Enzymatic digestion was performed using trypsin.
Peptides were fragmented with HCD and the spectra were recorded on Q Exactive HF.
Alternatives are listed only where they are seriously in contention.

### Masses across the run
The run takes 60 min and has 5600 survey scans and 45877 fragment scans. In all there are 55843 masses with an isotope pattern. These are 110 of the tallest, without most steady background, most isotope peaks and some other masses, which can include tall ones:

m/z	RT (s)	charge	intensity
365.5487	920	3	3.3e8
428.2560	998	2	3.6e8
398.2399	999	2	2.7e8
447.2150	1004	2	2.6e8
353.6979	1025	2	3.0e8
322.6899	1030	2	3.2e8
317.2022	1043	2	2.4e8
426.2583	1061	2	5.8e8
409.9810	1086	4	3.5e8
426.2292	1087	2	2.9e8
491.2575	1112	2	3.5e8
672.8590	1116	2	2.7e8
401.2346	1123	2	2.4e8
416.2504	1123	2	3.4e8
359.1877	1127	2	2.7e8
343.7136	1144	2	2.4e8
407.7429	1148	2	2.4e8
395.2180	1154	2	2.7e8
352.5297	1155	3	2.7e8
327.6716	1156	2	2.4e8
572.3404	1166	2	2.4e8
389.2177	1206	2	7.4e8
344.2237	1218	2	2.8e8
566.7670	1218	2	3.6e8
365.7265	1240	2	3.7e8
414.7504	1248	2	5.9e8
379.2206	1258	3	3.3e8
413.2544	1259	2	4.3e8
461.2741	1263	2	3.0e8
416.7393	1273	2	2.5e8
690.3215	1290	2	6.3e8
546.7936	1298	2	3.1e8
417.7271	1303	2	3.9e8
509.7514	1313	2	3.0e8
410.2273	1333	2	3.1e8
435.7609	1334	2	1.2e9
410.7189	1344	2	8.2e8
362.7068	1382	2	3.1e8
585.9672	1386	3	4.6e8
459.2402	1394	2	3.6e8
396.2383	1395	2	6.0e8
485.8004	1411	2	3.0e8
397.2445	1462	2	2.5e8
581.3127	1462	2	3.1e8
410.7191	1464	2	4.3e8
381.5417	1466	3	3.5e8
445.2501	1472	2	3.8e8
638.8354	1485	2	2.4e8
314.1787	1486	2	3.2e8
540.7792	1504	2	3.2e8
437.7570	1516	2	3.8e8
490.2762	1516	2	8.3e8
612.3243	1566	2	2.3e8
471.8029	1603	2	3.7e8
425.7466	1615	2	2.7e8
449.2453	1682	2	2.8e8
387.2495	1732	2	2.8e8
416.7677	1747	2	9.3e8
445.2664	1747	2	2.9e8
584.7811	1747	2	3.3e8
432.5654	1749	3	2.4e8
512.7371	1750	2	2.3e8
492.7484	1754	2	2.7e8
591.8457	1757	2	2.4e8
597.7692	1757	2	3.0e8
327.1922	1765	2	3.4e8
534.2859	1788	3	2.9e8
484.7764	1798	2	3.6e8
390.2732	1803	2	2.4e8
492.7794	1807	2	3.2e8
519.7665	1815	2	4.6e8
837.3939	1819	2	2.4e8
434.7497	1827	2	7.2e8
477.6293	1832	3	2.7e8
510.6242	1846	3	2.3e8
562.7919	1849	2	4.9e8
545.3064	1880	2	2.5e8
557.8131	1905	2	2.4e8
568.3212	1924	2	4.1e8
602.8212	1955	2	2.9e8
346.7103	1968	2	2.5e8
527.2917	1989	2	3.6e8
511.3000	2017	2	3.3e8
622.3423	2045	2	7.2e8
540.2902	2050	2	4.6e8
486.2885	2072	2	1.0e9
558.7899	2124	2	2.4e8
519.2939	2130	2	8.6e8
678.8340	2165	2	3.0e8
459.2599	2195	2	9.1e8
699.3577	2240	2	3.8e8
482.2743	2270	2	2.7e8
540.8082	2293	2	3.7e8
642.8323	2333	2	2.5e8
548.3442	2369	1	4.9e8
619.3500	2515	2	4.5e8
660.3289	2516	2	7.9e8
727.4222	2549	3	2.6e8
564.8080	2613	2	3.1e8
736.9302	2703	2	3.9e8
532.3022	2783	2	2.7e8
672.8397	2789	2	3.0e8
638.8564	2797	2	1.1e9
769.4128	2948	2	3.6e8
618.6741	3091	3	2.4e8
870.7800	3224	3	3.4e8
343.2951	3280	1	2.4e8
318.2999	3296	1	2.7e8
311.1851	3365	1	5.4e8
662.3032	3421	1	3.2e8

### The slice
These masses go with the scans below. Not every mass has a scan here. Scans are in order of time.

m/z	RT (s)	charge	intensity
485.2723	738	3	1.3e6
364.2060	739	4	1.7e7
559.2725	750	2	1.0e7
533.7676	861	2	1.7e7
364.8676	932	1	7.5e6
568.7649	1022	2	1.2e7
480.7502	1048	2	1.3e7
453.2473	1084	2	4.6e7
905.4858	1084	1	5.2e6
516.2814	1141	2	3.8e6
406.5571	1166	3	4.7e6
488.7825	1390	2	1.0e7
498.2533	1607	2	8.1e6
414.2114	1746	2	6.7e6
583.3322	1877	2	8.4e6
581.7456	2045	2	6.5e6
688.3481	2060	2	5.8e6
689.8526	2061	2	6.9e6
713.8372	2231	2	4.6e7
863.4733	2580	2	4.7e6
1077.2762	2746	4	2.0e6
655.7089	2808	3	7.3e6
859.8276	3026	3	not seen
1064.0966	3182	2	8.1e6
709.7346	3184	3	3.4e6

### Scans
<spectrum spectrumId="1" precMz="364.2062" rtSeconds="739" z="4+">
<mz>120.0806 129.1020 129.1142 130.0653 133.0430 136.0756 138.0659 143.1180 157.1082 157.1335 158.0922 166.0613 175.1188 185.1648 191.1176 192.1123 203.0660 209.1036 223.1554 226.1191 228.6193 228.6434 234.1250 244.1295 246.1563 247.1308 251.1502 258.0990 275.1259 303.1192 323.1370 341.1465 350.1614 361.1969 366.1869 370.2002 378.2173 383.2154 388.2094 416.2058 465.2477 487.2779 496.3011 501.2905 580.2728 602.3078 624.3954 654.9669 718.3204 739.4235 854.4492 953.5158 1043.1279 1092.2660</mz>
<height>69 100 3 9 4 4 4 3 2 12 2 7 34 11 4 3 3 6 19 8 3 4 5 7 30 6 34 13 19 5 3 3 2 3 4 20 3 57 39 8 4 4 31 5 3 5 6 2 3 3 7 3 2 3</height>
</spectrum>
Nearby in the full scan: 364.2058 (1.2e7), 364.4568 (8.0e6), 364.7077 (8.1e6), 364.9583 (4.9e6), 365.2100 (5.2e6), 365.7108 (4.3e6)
Labelled peaks: 129.1142 R immonium, 157.1082 y1-H2O, 158.0922 y1-NH3, 175.1188 y1, 192.1123 y3²⁺, 209.1036 HA internal, 223.1554 a2, 244.1295 DK internal, 246.1563 y2, 247.1308 HH-CO internal, 251.1502 b2, 275.1259 HH internal, 366.1869 y3-NH3, 370.2002 b3-H2O, 383.2154 y3, 388.2094 b3, 465.2477 HLVD internal, 487.2779 HHLV internal, 496.3011 y4, 501.2905 b4, 624.3954 y5, 739.4235 y6, 854.4492 y7, 953.5158 y8
Interpretation: LHHLVDDKIHAR
Confidence: near certain, 99%
Close rivals: none in contention

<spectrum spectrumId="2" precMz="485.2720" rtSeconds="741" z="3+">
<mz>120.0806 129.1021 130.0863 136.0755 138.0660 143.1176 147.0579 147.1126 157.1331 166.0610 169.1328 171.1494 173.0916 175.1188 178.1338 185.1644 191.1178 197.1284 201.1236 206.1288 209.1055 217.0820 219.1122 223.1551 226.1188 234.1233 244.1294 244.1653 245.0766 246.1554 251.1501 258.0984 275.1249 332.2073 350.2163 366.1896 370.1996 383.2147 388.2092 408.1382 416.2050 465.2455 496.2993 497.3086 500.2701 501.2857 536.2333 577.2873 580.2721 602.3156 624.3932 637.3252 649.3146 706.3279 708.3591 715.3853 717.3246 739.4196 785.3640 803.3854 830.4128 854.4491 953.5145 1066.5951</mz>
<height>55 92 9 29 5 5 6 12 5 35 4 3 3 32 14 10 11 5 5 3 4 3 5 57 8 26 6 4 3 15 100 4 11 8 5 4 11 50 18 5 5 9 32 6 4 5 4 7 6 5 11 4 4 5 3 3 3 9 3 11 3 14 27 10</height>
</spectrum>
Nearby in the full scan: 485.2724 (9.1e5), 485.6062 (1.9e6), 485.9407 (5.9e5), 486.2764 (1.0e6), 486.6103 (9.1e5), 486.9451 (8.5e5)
The same neutral mass as scan 1, at another charge and at about the same time. The peaks in common include scan 1's y1, y2, y3, y4, y5, y6, y7 and y8.
Labelled peaks: 175.1188 y1, 223.1551 a2, 244.1294 DK internal, 246.1554 y2, 251.1501 b2, 275.1249 HH internal, 350.2163 HLV internal, 366.1896 y3-NH3, 370.1996 b3-H2O, 383.2147 y3, 388.2092 b3, 465.2455 HLVD internal, 496.2993 y4, 624.3932 y5, 715.3853 b6, 739.4196 y6, 830.4128 b7, 854.4491 y7, 953.5145 y8, 1066.5951 y9
Interpretation: LHHLVDDKIHAR
Confidence: near certain, 99%
Close rivals: none in contention

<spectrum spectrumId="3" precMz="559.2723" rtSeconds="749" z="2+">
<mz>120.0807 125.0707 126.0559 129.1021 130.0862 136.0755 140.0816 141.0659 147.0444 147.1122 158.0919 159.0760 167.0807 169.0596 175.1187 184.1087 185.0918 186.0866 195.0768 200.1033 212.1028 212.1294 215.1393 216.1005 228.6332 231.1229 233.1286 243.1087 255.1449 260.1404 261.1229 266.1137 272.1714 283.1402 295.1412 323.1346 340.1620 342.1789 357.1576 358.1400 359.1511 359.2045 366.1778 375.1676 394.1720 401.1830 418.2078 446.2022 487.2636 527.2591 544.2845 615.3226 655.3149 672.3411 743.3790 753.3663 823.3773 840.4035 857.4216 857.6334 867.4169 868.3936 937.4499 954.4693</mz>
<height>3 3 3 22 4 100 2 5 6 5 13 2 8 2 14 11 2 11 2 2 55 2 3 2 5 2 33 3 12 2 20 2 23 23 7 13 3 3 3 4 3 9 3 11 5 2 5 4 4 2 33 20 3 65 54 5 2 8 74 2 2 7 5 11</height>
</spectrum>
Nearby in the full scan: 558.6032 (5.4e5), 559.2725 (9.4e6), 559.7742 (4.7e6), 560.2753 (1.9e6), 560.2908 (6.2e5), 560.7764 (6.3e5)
Labelled peaks: 136.0755 Y immonium, 158.0919 y1-NH3, 167.0807 SP-H2O internal, 175.1187 y1, 184.1087 PN-CO internal, 185.0918 SP internal, 186.0866 NA internal, 200.1033 AGA internal, 212.1028 PN internal, 233.1286 a2, 243.1087 b2-H2O, 255.1449 y2-NH3, 261.1229 b2, 272.1714 y2, 283.1402 PNA internal, 340.1620 PNAG internal, 342.1789 y3-NH3, 357.1576 b3-H2O, 358.1400 b3-NH3, 359.2045 y3, 375.1676 b3, 418.2078 a4, 446.2022 b4, 487.2636 y4, 527.2591 y5-NH3, 544.2845 y5, 615.3226 y6, 655.3149 y7-NH3, 672.3411 y7, 743.3790 y8, 840.4035 y9-NH3, 857.4216 y9, 937.4499 y10-NH3, 954.4693 y10
Interpretation: YPNAGAGQSPR
Confidence: near certain, 99%
Close rivals: none in contention

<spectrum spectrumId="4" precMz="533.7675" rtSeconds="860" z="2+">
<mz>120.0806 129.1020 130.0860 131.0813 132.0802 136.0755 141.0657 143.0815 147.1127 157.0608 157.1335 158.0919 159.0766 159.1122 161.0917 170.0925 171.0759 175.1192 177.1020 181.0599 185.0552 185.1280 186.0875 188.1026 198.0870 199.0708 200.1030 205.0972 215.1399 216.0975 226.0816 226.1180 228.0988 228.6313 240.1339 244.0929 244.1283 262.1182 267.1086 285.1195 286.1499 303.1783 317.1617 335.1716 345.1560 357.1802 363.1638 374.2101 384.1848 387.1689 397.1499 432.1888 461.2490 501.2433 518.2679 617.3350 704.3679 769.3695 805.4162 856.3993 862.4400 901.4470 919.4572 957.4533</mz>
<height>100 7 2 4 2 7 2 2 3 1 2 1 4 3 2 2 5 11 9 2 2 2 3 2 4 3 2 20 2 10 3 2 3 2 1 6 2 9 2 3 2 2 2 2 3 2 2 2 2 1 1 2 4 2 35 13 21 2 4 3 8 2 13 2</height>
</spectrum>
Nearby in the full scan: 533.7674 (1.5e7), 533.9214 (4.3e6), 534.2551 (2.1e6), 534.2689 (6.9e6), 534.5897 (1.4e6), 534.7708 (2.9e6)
Labelled peaks: 120.0806 F immonium, 131.0813 GT-CO internal, 141.0657 GT-H2O internal, 158.0919 y1-NH3, 159.0766 GT internal, 175.1192 y1, 177.1020 a2, 198.0870 GGT-H2O internal, 200.1030 AQ internal, 205.0972 b2, 216.0975 GGT internal, 226.1180 SVG-H2O internal, 244.1283 SVG internal, 262.1182 b3, 286.1499 y2-NH3, 303.1783 y2, 335.1716 a4, 345.1560 b4-H2O, 363.1638 b4, 374.2101 y3, 432.1888 b5-H2O, 461.2490 y4, 501.2433 y5-NH3, 518.2679 y5, 617.3350 y6, 704.3679 y7, 805.4162 y8, 862.4400 y9, 901.4470 y10-H2O, 919.4572 y10
Interpretation: FGGTSVGSAQR
Confidence: near certain, 99%
Close rivals: none in contention

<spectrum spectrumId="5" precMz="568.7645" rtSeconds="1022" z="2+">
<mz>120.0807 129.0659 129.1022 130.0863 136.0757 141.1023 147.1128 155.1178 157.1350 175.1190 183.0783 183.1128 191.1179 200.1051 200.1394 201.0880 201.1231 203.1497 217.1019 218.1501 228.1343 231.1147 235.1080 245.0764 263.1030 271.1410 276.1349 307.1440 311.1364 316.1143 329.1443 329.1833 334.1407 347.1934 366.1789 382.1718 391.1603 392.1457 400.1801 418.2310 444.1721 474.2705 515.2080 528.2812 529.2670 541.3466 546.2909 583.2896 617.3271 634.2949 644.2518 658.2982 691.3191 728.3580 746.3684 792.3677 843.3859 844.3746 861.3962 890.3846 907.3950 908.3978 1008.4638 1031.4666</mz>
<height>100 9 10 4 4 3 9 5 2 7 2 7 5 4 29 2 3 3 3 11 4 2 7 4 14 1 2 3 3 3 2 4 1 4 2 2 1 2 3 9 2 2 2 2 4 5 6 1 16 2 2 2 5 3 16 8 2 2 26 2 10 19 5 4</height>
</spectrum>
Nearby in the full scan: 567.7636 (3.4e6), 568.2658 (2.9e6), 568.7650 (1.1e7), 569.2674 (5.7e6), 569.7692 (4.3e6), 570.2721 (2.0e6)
Labelled peaks: 120.0807 F immonium, 129.0659 b2, 129.1022 y1-H2O, 130.0863 y1-NH3, 147.1128 y1, 183.0783 EA-H2O internal, 200.1051 AQ internal, 200.1394 y2-H2O, 201.0880 EA internal, 201.1231 y2-NH3, 218.1501 y2, 235.1080 FD-CO internal, 245.0764 DE internal, 263.1030 FD internal, 271.1410 AQA internal, 276.1349 b3, 311.1364 EAQ-H2O internal, 316.1143 DEA internal, 329.1443 EAQ internal, 329.1833 y3-H2O, 334.1407 AFD internal, 347.1934 y3, 391.1603 b4, 392.1457 FDE internal, 400.1801 EAQA internal, 418.2310 y4, 444.1721 DEAQ internal, 528.2812 y5-H2O, 529.2670 y5-NH3, 546.2909 y5, 617.3271 y6, 728.3580 y7-H2O, 746.3684 y7, 843.3859 y8-H2O, 844.3746 y8-NH3, 861.3962 y8, 1008.4638 y9
Interpretation: GAFDEAQAEAK
Confidence: near certain, 99%
Close rivals: none in contention
Further peaks fit a co-eluting peptide: NIDTGC(+57.02)GLER, charge 2, m/z 567.76; its peaks: 175.1190 y1, 228.1343 b2, 474.2705 y4, 634.2949 y5, 691.3191 y6, 792.3677 y7, 907.3950 y8

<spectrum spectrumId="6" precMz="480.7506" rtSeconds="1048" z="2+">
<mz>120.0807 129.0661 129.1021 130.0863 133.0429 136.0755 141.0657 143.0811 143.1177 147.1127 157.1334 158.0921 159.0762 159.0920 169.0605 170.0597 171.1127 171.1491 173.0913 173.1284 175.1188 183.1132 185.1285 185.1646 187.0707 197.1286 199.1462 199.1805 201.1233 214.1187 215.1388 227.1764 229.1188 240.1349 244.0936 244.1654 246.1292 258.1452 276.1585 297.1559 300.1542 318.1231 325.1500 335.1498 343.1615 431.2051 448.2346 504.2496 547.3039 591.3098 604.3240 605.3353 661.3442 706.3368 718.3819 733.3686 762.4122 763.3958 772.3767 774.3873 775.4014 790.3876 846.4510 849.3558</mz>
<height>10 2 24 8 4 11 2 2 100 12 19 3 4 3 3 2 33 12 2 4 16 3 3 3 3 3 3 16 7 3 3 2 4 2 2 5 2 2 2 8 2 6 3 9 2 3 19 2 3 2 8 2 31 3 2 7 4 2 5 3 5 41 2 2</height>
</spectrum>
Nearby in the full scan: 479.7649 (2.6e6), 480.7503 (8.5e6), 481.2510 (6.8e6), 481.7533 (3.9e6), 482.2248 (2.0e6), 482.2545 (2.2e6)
Labelled peaks: 133.0429 C(cam) immonium, 143.1177 a2, 158.0921 y1-NH3, 159.0762 EG-CO internal, 169.0605 EG-H2O internal, 171.1127 b2, 175.1188 y1, 187.0707 EG internal, 201.1233 VE-CO internal, 214.1187 GGV internal, 229.1188 VE internal, 244.0936 EGG internal, 300.1542 b3, 318.1231 y2-NH3, 335.1498 y2, 343.1615 VEGG internal, 431.2051 y3-NH3, 448.2346 y3, 547.3039 y4, 604.3240 y5, 661.3442 y6, 772.3767 y7-H2O, 790.3876 y7
Interpretation: AVEGGVLC(+57.02)R
Confidence: near certain, 99%
Close rivals: none in contention

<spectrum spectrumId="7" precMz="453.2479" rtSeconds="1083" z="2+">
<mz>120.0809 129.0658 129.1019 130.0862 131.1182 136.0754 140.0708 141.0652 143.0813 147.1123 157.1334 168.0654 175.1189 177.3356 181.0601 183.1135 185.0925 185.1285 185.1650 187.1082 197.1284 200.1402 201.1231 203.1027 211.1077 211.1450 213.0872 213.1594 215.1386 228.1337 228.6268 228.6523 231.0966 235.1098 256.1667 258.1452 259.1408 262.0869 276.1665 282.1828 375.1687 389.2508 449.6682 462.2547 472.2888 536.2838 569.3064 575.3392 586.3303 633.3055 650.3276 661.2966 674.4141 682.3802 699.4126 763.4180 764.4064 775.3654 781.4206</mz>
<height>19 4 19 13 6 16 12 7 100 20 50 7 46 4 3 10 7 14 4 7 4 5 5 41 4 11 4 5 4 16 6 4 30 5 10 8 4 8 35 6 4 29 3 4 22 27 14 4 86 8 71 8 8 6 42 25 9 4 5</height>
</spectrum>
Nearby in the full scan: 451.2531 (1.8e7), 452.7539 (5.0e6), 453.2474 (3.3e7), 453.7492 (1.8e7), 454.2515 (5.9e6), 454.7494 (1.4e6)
Labelled peaks: 143.0813 b2, 175.1189 y1, 256.1667 b3, 259.1408 y2-NH3, 276.1665 y2, 375.1687 LNM(+15.99) internal, 389.2508 y3, 472.2888 y4-CH4SO, 536.2838 y4, 586.3303 y5-CH4SO, 633.3055 y5-NH3, 650.3276 y5, 699.4126 y6-CH4SO, 763.4180 y6
Interpretation: AALNM(+15.99)LTR
Confidence: near certain, 99%
Close rivals: none in contention

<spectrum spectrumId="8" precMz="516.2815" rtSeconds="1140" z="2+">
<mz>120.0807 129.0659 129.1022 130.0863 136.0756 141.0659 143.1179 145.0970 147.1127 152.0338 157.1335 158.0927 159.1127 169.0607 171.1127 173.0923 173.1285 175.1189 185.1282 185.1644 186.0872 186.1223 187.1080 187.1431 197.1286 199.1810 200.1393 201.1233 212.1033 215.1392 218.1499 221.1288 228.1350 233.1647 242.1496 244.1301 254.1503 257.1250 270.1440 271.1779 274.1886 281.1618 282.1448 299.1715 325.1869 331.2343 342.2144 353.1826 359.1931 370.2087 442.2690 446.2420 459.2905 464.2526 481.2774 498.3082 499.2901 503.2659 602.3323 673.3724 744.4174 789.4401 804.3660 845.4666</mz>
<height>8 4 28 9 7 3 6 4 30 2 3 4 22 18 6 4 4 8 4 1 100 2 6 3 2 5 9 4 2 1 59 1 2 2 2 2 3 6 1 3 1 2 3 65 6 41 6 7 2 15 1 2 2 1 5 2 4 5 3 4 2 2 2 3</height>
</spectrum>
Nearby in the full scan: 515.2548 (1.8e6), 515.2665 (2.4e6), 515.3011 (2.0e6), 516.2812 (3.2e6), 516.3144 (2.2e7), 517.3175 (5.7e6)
Labelled peaks: 129.1022 y1-H2O, 130.0863 y1-NH3, 147.1127 y1, 159.1127 a2, 187.1080 b2, 200.1393 y2-H2O, 201.1233 y2-NH3, 218.1499 y2, 228.1350 AVG internal, 242.1496 AAV internal, 244.1301 TAA internal, 254.1503 VGP internal, 270.1440 b3-H2O, 299.1715 AAVG internal, 325.1869 AVGP internal, 359.1931 b4, 446.2420 y4, 464.2526 y10-NH3²⁺, 503.2659 y5, 602.3323 y6, 673.3724 y7, 744.4174 y8, 845.4666 y9
Interpretation: SVTAAVGPMAK
Confidence: near certain, 99%
Close rivals: none in contention

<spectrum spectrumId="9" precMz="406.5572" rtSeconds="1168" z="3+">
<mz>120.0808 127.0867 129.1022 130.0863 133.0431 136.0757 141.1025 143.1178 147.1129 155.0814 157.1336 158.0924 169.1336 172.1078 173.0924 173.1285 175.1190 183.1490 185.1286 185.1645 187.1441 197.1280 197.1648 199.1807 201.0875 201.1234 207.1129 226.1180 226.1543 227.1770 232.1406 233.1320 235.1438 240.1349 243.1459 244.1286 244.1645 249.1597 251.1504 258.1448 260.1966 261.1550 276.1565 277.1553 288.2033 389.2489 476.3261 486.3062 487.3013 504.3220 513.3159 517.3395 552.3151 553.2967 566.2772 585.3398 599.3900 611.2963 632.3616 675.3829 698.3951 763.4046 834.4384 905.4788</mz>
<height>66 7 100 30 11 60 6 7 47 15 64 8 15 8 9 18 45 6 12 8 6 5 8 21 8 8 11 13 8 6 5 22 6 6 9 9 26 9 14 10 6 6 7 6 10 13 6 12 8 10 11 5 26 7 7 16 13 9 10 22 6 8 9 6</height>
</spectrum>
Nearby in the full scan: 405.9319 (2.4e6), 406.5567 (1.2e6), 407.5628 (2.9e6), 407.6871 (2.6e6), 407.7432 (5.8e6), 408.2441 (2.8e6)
Labelled peaks: 129.1022 y1-H2O, 130.0863 y1-NH3, 147.1129 y1, 157.1336 a2, 185.1286 b2, 258.1448 y2-H2O, 276.1565 y2, 517.3395 y4, 632.3616 y5, 763.4046 y6, 834.4384 y7, 905.4788 y8
Interpretation: ALQAAMDKIEK
Confidence: near certain, 99%
Close rivals: none in contention

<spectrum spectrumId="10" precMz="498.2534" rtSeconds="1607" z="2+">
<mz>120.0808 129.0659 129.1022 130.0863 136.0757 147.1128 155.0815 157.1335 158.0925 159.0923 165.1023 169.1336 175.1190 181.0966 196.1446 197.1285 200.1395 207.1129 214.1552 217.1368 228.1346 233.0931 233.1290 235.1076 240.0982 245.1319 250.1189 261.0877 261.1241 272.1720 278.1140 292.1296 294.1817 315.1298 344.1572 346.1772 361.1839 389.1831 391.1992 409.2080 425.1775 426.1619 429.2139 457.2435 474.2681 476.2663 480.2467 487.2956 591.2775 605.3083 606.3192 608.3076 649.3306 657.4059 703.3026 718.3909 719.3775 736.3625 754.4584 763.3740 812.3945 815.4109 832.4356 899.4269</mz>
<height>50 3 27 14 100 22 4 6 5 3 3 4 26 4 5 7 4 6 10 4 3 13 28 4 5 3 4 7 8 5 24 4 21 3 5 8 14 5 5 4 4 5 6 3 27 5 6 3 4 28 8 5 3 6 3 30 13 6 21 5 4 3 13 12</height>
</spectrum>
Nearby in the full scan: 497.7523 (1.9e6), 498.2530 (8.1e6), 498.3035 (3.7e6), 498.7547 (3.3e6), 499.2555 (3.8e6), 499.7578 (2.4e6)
Labelled peaks: 136.0757 Y immonium, 158.0925 y1-NH3, 175.1190 y1, 200.1395 NL-CO internal, 217.1368 LM-CO internal, 228.1346 NL internal, 245.1319 LM internal, 250.1189 a2, 261.0877 b2-NH3, 278.1140 b2, 344.1572 y3-NH3, 361.1839 y3, 391.1992 b3, 457.2435 y4-NH3, 474.2681 y4, 605.3083 y5, 718.3909 y6, 815.4109 y7-NH3, 832.4356 y7
Interpretation: YNLMIGER
Confidence: near certain, 99%
Close rivals: none in contention

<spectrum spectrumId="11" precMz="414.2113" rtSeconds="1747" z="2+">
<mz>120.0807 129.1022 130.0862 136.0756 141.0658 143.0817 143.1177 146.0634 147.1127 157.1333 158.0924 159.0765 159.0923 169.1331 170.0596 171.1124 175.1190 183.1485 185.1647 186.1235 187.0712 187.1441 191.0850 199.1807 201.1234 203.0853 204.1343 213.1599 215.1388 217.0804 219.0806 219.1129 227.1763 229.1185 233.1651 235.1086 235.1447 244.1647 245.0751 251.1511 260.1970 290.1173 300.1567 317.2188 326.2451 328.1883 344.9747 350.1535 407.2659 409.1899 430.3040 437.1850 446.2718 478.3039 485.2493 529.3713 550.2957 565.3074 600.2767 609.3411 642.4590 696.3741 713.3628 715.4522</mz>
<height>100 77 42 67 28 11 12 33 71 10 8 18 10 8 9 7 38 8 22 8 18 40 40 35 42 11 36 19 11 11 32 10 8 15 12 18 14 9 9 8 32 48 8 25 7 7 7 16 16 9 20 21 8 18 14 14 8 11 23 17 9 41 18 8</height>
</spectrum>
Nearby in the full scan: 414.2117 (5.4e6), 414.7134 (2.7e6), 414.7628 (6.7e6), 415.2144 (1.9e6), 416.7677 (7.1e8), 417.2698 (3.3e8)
Labelled peaks: 120.0807 F immonium, 129.1022 y1-H2O, 130.0862 y1-NH3, 147.1127 y1, 191.0850 a2, 219.0806 b2, 260.1970 y2, 290.1173 SMA internal, 350.1535 MAF internal, 407.2659 y3, 437.1850 SMAF internal, 478.3039 y4, 609.3411 y5, 696.3741 y6
Interpretation: MSMAFIK
Confidence: near certain, 99%
Close rivals: none in contention

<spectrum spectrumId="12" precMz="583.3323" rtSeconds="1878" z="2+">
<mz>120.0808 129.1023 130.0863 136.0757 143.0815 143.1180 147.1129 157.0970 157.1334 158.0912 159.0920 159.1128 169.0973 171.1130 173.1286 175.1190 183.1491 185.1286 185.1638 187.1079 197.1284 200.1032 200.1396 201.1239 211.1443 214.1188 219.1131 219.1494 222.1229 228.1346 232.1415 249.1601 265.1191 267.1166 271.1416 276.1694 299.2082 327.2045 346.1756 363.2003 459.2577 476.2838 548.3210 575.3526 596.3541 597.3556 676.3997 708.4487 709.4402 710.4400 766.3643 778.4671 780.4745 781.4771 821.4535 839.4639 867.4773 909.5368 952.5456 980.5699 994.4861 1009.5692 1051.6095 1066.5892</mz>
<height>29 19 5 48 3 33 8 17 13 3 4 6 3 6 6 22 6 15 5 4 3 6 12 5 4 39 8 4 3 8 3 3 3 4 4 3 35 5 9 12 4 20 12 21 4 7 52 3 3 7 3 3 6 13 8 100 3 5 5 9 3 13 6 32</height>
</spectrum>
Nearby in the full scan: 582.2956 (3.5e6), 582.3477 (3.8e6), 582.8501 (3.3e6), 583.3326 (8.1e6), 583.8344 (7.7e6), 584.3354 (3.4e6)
Labelled peaks: 129.1023 a2, 136.0757 Y immonium, 143.1180 GI-CO internal, 157.0970 b2, 158.0912 y1-NH3, 171.1130 GI internal, 173.1286 TV-CO internal, 175.1190 y1, 201.1239 TV internal, 214.1188 b3, 228.1346 GGI internal, 265.1191 YT internal, 276.1694 y2, 299.2082 a4, 327.2045 b4, 346.1756 y3-NH3, 363.2003 y3, 459.2577 y4-NH3, 476.2838 y4, 575.3526 y5, 676.3997 y6, 821.4535 y7-H2O, 839.4639 y7, 952.5456 y8, 1009.5692 y9, 1066.5892 y10
Interpretation: VGGIYTVLSTR
Confidence: near certain, 99%
Close rivals: none in contention

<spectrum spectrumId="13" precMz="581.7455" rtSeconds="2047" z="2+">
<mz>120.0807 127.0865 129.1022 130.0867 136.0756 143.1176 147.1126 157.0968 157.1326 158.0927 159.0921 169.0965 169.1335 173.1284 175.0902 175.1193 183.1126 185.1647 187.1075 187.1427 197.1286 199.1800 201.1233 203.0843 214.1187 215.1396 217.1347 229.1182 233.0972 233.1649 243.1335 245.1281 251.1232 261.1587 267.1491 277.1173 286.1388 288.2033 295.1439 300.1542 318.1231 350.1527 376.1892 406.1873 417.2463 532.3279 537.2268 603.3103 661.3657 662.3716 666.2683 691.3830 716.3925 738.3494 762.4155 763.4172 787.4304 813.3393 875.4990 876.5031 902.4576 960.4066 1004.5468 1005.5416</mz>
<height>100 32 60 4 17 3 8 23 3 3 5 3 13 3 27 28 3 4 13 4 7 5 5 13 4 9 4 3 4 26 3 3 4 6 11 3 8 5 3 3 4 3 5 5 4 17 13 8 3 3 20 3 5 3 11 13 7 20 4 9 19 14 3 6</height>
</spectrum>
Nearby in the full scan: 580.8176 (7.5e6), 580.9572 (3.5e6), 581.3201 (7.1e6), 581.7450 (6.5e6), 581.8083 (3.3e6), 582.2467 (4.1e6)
Labelled peaks: 120.0807 F immonium, 158.0927 y1-NH3, 175.0902 a2, 175.1193 y1, 203.0843 b2, 318.1231 y2-NH3, 350.1527 b3, 406.1873 y3, 537.2268 y4, 666.2683 y5, 813.3393 y6, 960.4066 y7
Interpretation: AMFFEMAC(+57.02)R
Confidence: near certain, 99%
Close rivals: none in contention

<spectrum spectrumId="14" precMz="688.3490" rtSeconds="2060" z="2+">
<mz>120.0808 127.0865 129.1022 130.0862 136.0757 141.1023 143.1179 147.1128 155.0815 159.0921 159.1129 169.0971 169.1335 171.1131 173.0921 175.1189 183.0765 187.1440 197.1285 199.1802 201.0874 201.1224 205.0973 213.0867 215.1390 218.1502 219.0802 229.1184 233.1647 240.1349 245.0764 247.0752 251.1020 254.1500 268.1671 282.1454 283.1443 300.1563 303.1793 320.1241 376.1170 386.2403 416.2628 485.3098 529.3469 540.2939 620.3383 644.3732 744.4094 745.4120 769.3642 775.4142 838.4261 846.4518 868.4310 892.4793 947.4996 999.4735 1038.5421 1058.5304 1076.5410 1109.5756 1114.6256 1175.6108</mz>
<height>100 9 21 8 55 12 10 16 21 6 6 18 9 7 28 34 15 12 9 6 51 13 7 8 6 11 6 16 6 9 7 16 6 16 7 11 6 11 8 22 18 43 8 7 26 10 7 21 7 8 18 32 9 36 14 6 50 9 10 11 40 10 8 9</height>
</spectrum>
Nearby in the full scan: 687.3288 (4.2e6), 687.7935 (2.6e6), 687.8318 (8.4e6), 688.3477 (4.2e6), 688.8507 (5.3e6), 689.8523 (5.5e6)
Labelled peaks: 173.0921 a2, 175.1189 y1, 183.0765 b2-H2O, 201.0874 b2, 282.1454 b3-H2O, 300.1563 b3, 303.1793 y2, 416.2628 y3, 529.3469 y4, 644.3732 y5, 775.4142 y6, 846.4518 y7, 947.4996 y8, 1058.5304 y9-H2O, 1076.5410 y9, 1175.6108 y10
Interpretation: EAVETAMDLLQR
Confidence: near certain, 99%
Close rivals: none in contention

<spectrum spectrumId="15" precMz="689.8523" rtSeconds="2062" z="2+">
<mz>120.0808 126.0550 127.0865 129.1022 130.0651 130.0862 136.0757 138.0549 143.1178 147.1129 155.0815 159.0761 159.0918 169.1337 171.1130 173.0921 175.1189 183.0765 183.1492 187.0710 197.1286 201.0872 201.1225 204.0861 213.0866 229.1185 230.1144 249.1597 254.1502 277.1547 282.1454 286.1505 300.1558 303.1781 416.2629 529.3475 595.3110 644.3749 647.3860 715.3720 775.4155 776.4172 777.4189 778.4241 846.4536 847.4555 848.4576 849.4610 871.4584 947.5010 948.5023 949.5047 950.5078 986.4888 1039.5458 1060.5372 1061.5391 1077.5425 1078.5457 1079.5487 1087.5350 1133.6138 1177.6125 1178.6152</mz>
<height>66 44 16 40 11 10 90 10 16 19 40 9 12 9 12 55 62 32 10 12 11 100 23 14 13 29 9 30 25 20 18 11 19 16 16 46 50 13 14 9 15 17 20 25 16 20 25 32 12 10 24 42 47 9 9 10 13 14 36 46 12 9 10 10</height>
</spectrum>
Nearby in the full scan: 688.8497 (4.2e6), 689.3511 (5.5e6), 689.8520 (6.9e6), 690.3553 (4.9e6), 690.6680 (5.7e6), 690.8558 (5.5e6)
Labelled peaks: 173.0921 a2, 175.1189 y1, 183.0765 b2-H2O, 201.0872 b2, 282.1454 b3-H2O, 286.1505 y2-NH3, 300.1558 b3, 303.1781 y2, 416.2629 y3, 529.3475 y4, 644.3749 y5, 775.4155 y6, 776.4172 y6 isotope, 777.4189 y6 2nd isotope, 778.4241 y6 3rd isotope, 846.4536 y7, 847.4555 y7 isotope, 848.4576 y7 2nd isotope, 849.4610 y7 3rd isotope, 947.5010 y8, 948.5023 y8 isotope, 949.5047 y8 2nd isotope, 950.5078 y8 3rd isotope
Interpretation: EAVETAMDLLQR picked at isotope +3
Confidence: near certain, 99%
Close rivals: none in contention

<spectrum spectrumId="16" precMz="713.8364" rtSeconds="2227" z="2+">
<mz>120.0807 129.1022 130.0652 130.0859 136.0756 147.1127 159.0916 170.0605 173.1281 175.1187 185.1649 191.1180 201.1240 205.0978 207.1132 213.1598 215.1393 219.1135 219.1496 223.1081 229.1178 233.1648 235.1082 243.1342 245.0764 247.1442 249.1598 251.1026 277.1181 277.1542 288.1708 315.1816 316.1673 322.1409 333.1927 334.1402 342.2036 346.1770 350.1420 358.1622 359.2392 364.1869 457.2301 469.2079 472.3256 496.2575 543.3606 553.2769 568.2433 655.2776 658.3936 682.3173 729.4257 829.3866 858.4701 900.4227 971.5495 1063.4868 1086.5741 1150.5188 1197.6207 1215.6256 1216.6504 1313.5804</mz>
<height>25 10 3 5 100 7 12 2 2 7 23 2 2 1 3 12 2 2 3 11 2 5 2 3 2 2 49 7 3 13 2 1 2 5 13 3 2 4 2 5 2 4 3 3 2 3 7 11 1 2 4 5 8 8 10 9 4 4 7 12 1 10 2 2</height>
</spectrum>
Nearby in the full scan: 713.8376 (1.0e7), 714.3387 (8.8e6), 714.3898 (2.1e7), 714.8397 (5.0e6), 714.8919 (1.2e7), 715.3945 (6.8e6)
Labelled peaks: 120.0807 F immonium, 129.1022 y1-H2O, 130.0859 y1-NH3, 136.0756 Y immonium, 147.1127 y1, 159.0916 W immonium, 191.1180 AF-CO internal, 207.1132 YA-CO internal, 219.1135 AF internal, 223.1081 YS-CO internal, 235.1082 YA internal, 249.1598 a2, 251.1026 YS internal, 277.1181 FE internal, 277.1542 b2, 315.1816 y2-H2O, 316.1673 y2-NH3, 322.1409 SYA internal, 333.1927 y2, 334.1402 FEG internal, 346.1770 b3-H2O, 364.1869 b3, 469.2079 SYAF internal, 496.2575 y3, 553.2769 y4, 682.3173 y5, 829.3866 y6, 900.4227 y7, 1063.4868 y8, 1150.5188 y9, 1313.5804 y10
Interpretation: LYSYAFEGYWK
Confidence: near certain, 99%
Close rivals: none in contention

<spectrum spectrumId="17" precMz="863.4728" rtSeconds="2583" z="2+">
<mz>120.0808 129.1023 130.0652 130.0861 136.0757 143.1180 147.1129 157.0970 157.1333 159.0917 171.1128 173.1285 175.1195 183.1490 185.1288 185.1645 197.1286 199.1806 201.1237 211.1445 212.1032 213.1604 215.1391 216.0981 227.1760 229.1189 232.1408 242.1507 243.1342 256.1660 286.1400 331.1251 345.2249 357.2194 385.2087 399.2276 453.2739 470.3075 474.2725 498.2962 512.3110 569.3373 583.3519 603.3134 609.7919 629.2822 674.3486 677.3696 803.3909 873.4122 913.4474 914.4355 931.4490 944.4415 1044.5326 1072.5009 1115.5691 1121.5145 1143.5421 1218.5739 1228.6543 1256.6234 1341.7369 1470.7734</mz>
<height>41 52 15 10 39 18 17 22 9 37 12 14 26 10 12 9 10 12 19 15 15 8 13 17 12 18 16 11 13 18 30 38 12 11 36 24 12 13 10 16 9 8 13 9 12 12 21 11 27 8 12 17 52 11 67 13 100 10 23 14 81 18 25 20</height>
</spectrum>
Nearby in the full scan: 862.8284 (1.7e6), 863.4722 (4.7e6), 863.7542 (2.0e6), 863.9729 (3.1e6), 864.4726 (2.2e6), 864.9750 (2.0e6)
Labelled peaks: 129.1023 a2, 143.1180 LG-CO internal, 157.0970 b2, 157.1333 LA-CO internal, 171.1128 LG internal, 175.1195 y1, 185.1288 LA internal, 199.1806 IL-CO internal, 201.1237 VE-CO internal, 215.1391 EI-CO internal, 227.1760 IL internal, 229.1189 VE internal, 232.1408 y2, 242.1507 LQ internal, 243.1342 EI internal, 256.1660 b3, 286.1400 GVE internal, 345.2249 y3, 385.2087 b4, 399.2276 GVEI internal, 474.2725 y4, 498.2962 b5, 603.3134 y5, 674.3486 y6, 803.3909 y7, 913.4474 y8-H2O, 931.4490 y8, 1044.5326 y9, 1115.5691 y10, 1228.6543 y11, 1341.7369 y12, 1470.7734 y13
Interpretation: VGVEILALQEAEELGR
Confidence: near certain, 99%
Close rivals: none in contention
Further peaks fit a co-eluting peptide: TNDIAGDGTTTATLLAQAMIHEGMR, charge 3, m/z 863.42; its peaks: 216.0981 b2, 331.1251 b3, 629.2822 y5, 873.4122 y7, 944.4415 y8, 1072.5009 y9, 1143.5421 y10, 1256.6234 y11

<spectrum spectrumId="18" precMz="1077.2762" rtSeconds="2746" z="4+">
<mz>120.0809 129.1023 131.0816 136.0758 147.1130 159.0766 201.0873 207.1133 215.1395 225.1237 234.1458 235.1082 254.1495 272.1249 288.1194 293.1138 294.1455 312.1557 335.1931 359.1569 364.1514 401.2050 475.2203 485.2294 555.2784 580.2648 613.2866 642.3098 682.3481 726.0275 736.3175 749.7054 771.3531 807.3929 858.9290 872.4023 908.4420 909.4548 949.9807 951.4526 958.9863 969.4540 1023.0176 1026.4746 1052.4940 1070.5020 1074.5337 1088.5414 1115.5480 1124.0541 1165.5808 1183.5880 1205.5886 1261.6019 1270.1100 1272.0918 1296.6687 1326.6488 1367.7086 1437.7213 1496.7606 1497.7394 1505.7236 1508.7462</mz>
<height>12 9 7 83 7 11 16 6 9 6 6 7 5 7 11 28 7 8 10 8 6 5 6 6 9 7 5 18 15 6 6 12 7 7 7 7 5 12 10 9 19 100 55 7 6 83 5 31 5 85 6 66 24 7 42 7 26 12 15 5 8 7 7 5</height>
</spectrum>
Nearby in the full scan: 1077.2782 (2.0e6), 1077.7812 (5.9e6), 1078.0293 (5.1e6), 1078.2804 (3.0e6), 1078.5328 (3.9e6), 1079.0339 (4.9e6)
Labelled peaks: 120.0809 F immonium, 129.1023 y1-H2O, 131.0816 SA-CO internal, 136.0758 Y immonium, 147.1130 y1, 159.0766 SA internal, 201.0873 AE internal, 207.1133 AY-CO internal, 215.1395 IT internal, 234.1458 y2, 235.1082 AY internal, 272.1249 AEA internal, 288.1194 SAE internal, 293.1138 YE internal, 335.1931 y3, 359.1569 SAEA internal, 364.1514 AYE internal, 401.2050 ELSA internal, 485.2294 y9²⁺, 555.2784 y5, 580.2648 b5, 613.2866 b11²⁺, 642.3098 y6, 682.3481 b19³⁺, 726.0275 b20³⁺, 749.7054 b21³⁺, 771.3531 y7, 807.3929 b7, 858.9290 b16²⁺, 872.4023 y8, 908.4420 b8, 909.4548 b17²⁺, 949.9807 b18-H2O²⁺, 951.4526 y9-H2O, 958.9863 b18²⁺, 969.4540 y9, 1023.0176 b19²⁺, 1052.4940 y10-H2O, 1070.5020 y10, 1088.5414 b20²⁺, 1115.5480 b21-NH3²⁺, 1124.0541 b21²⁺, 1165.5808 y11-H2O, 1183.5880 y11, 1205.5886 b22²⁺, 1261.6019 b23-NH3²⁺, 1270.1100 b23²⁺, 1296.6687 y12, 1326.6488 b24²⁺, 1367.7086 y13, 1437.7213 b13, 1496.7606 y14, 1505.7236 b28²⁺, 1508.7462 b14
Interpretation: GFTHHNITTTDVIAHATVQMAYELSAEAIITPTESGYTSK
Confidence: near certain, 99%
Close rivals: none in contention

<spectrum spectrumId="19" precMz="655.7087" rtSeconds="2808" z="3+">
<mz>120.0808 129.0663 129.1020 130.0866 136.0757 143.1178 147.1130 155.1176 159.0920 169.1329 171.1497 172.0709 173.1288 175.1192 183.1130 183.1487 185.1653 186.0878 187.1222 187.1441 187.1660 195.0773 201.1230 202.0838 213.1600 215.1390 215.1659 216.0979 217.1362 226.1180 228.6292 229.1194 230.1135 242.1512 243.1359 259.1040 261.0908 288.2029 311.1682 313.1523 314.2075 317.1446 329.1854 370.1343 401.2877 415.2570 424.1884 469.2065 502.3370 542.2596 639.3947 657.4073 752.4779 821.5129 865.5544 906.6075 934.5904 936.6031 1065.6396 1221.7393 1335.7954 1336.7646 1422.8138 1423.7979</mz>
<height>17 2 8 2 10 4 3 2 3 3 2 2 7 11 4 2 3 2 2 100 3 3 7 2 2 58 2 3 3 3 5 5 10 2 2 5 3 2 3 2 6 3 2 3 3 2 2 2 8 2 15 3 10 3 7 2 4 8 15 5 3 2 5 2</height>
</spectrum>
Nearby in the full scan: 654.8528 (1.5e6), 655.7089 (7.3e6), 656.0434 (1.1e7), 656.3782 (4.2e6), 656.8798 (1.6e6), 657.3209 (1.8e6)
Labelled peaks: 172.0709 NG internal, 173.1288 VT-CO internal, 175.1192 y1, 183.1130 VT-H2O internal, 185.1653 LV-CO internal, 187.1441 a2, 201.1230 VT internal, 202.0838 SN internal, 213.1600 LV internal, 215.1390 b2, 216.0979 QS internal, 229.1194 VE internal, 230.1135 TQ internal, 259.1040 SNG internal, 288.2029 y2, 314.2075 b3, 317.1446 TQS internal, 329.1854 VTQ internal, 401.2877 y3, 415.2570 b4, 502.3370 y4, 639.3947 y5, 752.4779 y6, 865.5544 y7, 936.6031 y8, 1065.6396 y9, 1221.7393 y11, 1335.7954 y12, 1422.8138 y13
Interpretation: TLVTQSNGVEALIHTILR
Confidence: near certain, 99%
Close rivals: none in contention

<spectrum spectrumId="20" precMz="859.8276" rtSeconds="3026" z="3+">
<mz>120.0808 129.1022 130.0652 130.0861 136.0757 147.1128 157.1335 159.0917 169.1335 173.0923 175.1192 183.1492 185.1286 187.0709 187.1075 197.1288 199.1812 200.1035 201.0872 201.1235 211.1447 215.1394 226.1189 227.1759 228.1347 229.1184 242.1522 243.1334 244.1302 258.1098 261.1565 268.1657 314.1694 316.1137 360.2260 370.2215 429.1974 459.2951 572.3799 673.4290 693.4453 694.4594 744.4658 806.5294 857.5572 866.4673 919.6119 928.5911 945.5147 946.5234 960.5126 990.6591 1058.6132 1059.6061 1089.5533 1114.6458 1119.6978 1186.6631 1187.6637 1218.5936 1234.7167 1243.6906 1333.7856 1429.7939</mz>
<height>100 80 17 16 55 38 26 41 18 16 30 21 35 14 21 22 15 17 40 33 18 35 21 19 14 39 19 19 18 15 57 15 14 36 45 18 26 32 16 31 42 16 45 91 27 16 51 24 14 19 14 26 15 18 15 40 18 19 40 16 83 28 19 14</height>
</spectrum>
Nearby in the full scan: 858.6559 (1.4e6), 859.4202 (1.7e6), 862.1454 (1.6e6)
Labelled peaks: nothing assigned
Interpretation: no confident match

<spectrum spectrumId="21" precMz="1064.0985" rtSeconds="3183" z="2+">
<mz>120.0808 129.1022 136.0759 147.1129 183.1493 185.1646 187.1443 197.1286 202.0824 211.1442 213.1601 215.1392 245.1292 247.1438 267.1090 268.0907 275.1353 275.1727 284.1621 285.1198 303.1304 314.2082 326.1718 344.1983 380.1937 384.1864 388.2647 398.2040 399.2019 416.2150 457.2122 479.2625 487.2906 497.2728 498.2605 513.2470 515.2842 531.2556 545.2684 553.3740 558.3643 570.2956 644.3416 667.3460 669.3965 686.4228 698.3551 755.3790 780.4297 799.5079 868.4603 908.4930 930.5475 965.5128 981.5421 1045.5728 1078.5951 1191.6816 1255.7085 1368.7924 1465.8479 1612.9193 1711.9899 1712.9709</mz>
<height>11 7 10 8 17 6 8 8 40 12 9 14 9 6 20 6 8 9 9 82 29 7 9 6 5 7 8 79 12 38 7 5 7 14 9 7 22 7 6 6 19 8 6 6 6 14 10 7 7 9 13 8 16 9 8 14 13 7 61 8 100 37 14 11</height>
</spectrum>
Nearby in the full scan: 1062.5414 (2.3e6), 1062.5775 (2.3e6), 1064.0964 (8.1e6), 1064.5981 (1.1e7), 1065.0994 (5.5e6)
Labelled peaks: 120.0808 F immonium, 129.1022 y1-H2O, 147.1129 y1, 183.1493 PL-CO internal, 185.1646 IV-CO internal, 187.1443 TI-CO internal, 197.1286 TI-H2O internal, 202.0824 b2, 211.1442 PL internal, 213.1601 IV internal, 215.1392 TI internal, 245.1292 FP internal, 247.1438 VF internal, 275.1353 a3, 275.1727 y3, 285.1198 b3-H2O, 303.1304 b3, 314.2082 TIV internal, 326.1718 PID internal, 344.1983 VFP internal, 398.2040 b4-H2O, 416.2150 b4, 457.2122 PIDM internal, 487.2906 a5, 497.2728 b5-H2O, 498.2605 b5-NH3, 515.2842 b5, 558.3643 y6, 570.2956 PIDML internal, 644.3416 b6-H2O, 667.3460 PLPIDM internal, 669.3965 y7-NH3, 686.4228 y7, 698.3551 PIDMLQ internal, 799.5079 y8, 930.5475 y9, 1045.5728 y10, 1255.7085 y12, 1368.7924 y13, 1465.8479 y14, 1612.9193 y15, 1711.9899 y16
Interpretation: NSTIVFPLPIDMLQGILGAK
Confidence: near certain, 99%
Close rivals: none in contention

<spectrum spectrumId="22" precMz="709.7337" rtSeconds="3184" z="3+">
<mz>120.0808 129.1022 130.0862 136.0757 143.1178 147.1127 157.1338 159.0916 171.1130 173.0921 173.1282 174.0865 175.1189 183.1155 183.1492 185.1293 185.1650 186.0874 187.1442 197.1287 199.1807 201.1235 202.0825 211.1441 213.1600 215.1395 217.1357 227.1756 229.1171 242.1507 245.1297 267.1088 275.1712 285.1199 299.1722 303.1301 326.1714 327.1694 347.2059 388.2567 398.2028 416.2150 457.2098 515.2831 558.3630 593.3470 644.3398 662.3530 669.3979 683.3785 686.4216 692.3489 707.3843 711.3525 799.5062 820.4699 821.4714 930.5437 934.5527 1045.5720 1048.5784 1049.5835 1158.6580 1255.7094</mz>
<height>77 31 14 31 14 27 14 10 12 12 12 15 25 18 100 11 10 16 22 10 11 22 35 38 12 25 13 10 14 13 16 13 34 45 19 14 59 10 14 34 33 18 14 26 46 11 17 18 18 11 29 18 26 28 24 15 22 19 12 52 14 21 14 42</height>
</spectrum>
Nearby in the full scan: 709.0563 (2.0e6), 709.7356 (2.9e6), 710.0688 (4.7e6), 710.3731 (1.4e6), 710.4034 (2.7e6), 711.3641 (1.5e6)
Same neutral mass as scan 21, at another charge and at about the same time. Recurring here: that scan's y1, y3, y6, y7, y8, y9, y10 and y12.
Labelled peaks: 120.0808 F immonium, 129.1022 y1-H2O, 130.0862 y1-NH3, 143.1178 GI-CO internal, 147.1127 y1, 171.1130 GI internal, 174.0865 a2, 183.1492 PL-CO internal, 185.1650 IV-CO internal, 186.0874 QG internal, 187.1442 TI-CO internal, 197.1287 TI-H2O internal, 199.1807 IL-CO internal, 201.1235 y2-NH3, 202.0825 b2, 211.1441 PL internal, 213.1600 IV internal, 215.1395 TI internal, 217.1357 FP-CO internal, 227.1756 IL internal, 229.1171 ID internal, 242.1507 LQ internal, 245.1297 FP internal, 275.1712 y3, 285.1199 b3-H2O, 299.1722 LQG internal, 303.1301 b3, 326.1714 PID internal, 388.2567 y4, 398.2028 b4-H2O, 416.2150 b4, 457.2098 PIDM internal, 515.2831 b5, 558.3630 y6, 644.3398 b6-H2O, 662.3530 b6, 669.3979 y7-NH3, 686.4216 y7, 799.5062 y8, 930.5437 y9, 1045.5720 y10, 1158.6580 y11, 1255.7094 y12
Interpretation: NSTIVFPLPIDMLQGILGAK
Confidence: near certain, 99%
Close rivals: none in contention
Further peaks fit a co-eluting peptide: QM(+15.99)VFGIVTAIDLLNFVTAR, charge 3, m/z 708.72; its peaks: 175.1189 y1, 347.2059 y3, 692.3489 b6, 707.3843 y6, 820.4699 y7, 1048.5784 y9

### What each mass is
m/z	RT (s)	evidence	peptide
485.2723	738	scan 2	LHHLVDDKIHAR
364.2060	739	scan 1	LHHLVDDKIHAR
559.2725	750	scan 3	YPNAGAGQSPR
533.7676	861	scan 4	FGGTSVGSAQR
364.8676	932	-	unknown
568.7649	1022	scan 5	GAFDEAQAEAK
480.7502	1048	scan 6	AVEGGVLC(+57.02)R
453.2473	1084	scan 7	AALNM(+15.99)LTR
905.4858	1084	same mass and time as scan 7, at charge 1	AALNM(+15.99)LTR
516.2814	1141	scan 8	SVTAAVGPMAK
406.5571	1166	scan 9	ALQAAMDKIEK
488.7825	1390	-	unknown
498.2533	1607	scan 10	YNLMIGER
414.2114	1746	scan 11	MSMAFIK
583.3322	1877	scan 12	VGGIYTVLSTR
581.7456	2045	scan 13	AMFFEMAC(+57.02)R
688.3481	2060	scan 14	EAVETAMDLLQR
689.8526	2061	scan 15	EAVETAMDLLQR picked at isotope +3
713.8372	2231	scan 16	LYSYAFEGYWK
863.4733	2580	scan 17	VGVEILALQEAEELGR
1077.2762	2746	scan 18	GFTHHNITTTDVIAHATVQMAYELSAEAIITPTESGYTSK
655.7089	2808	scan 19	TLVTQSNGVEALIHTILR
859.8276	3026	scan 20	unknown
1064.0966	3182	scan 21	NSTIVFPLPIDMLQGILGAK
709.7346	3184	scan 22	NSTIVFPLPIDMLQGILGAK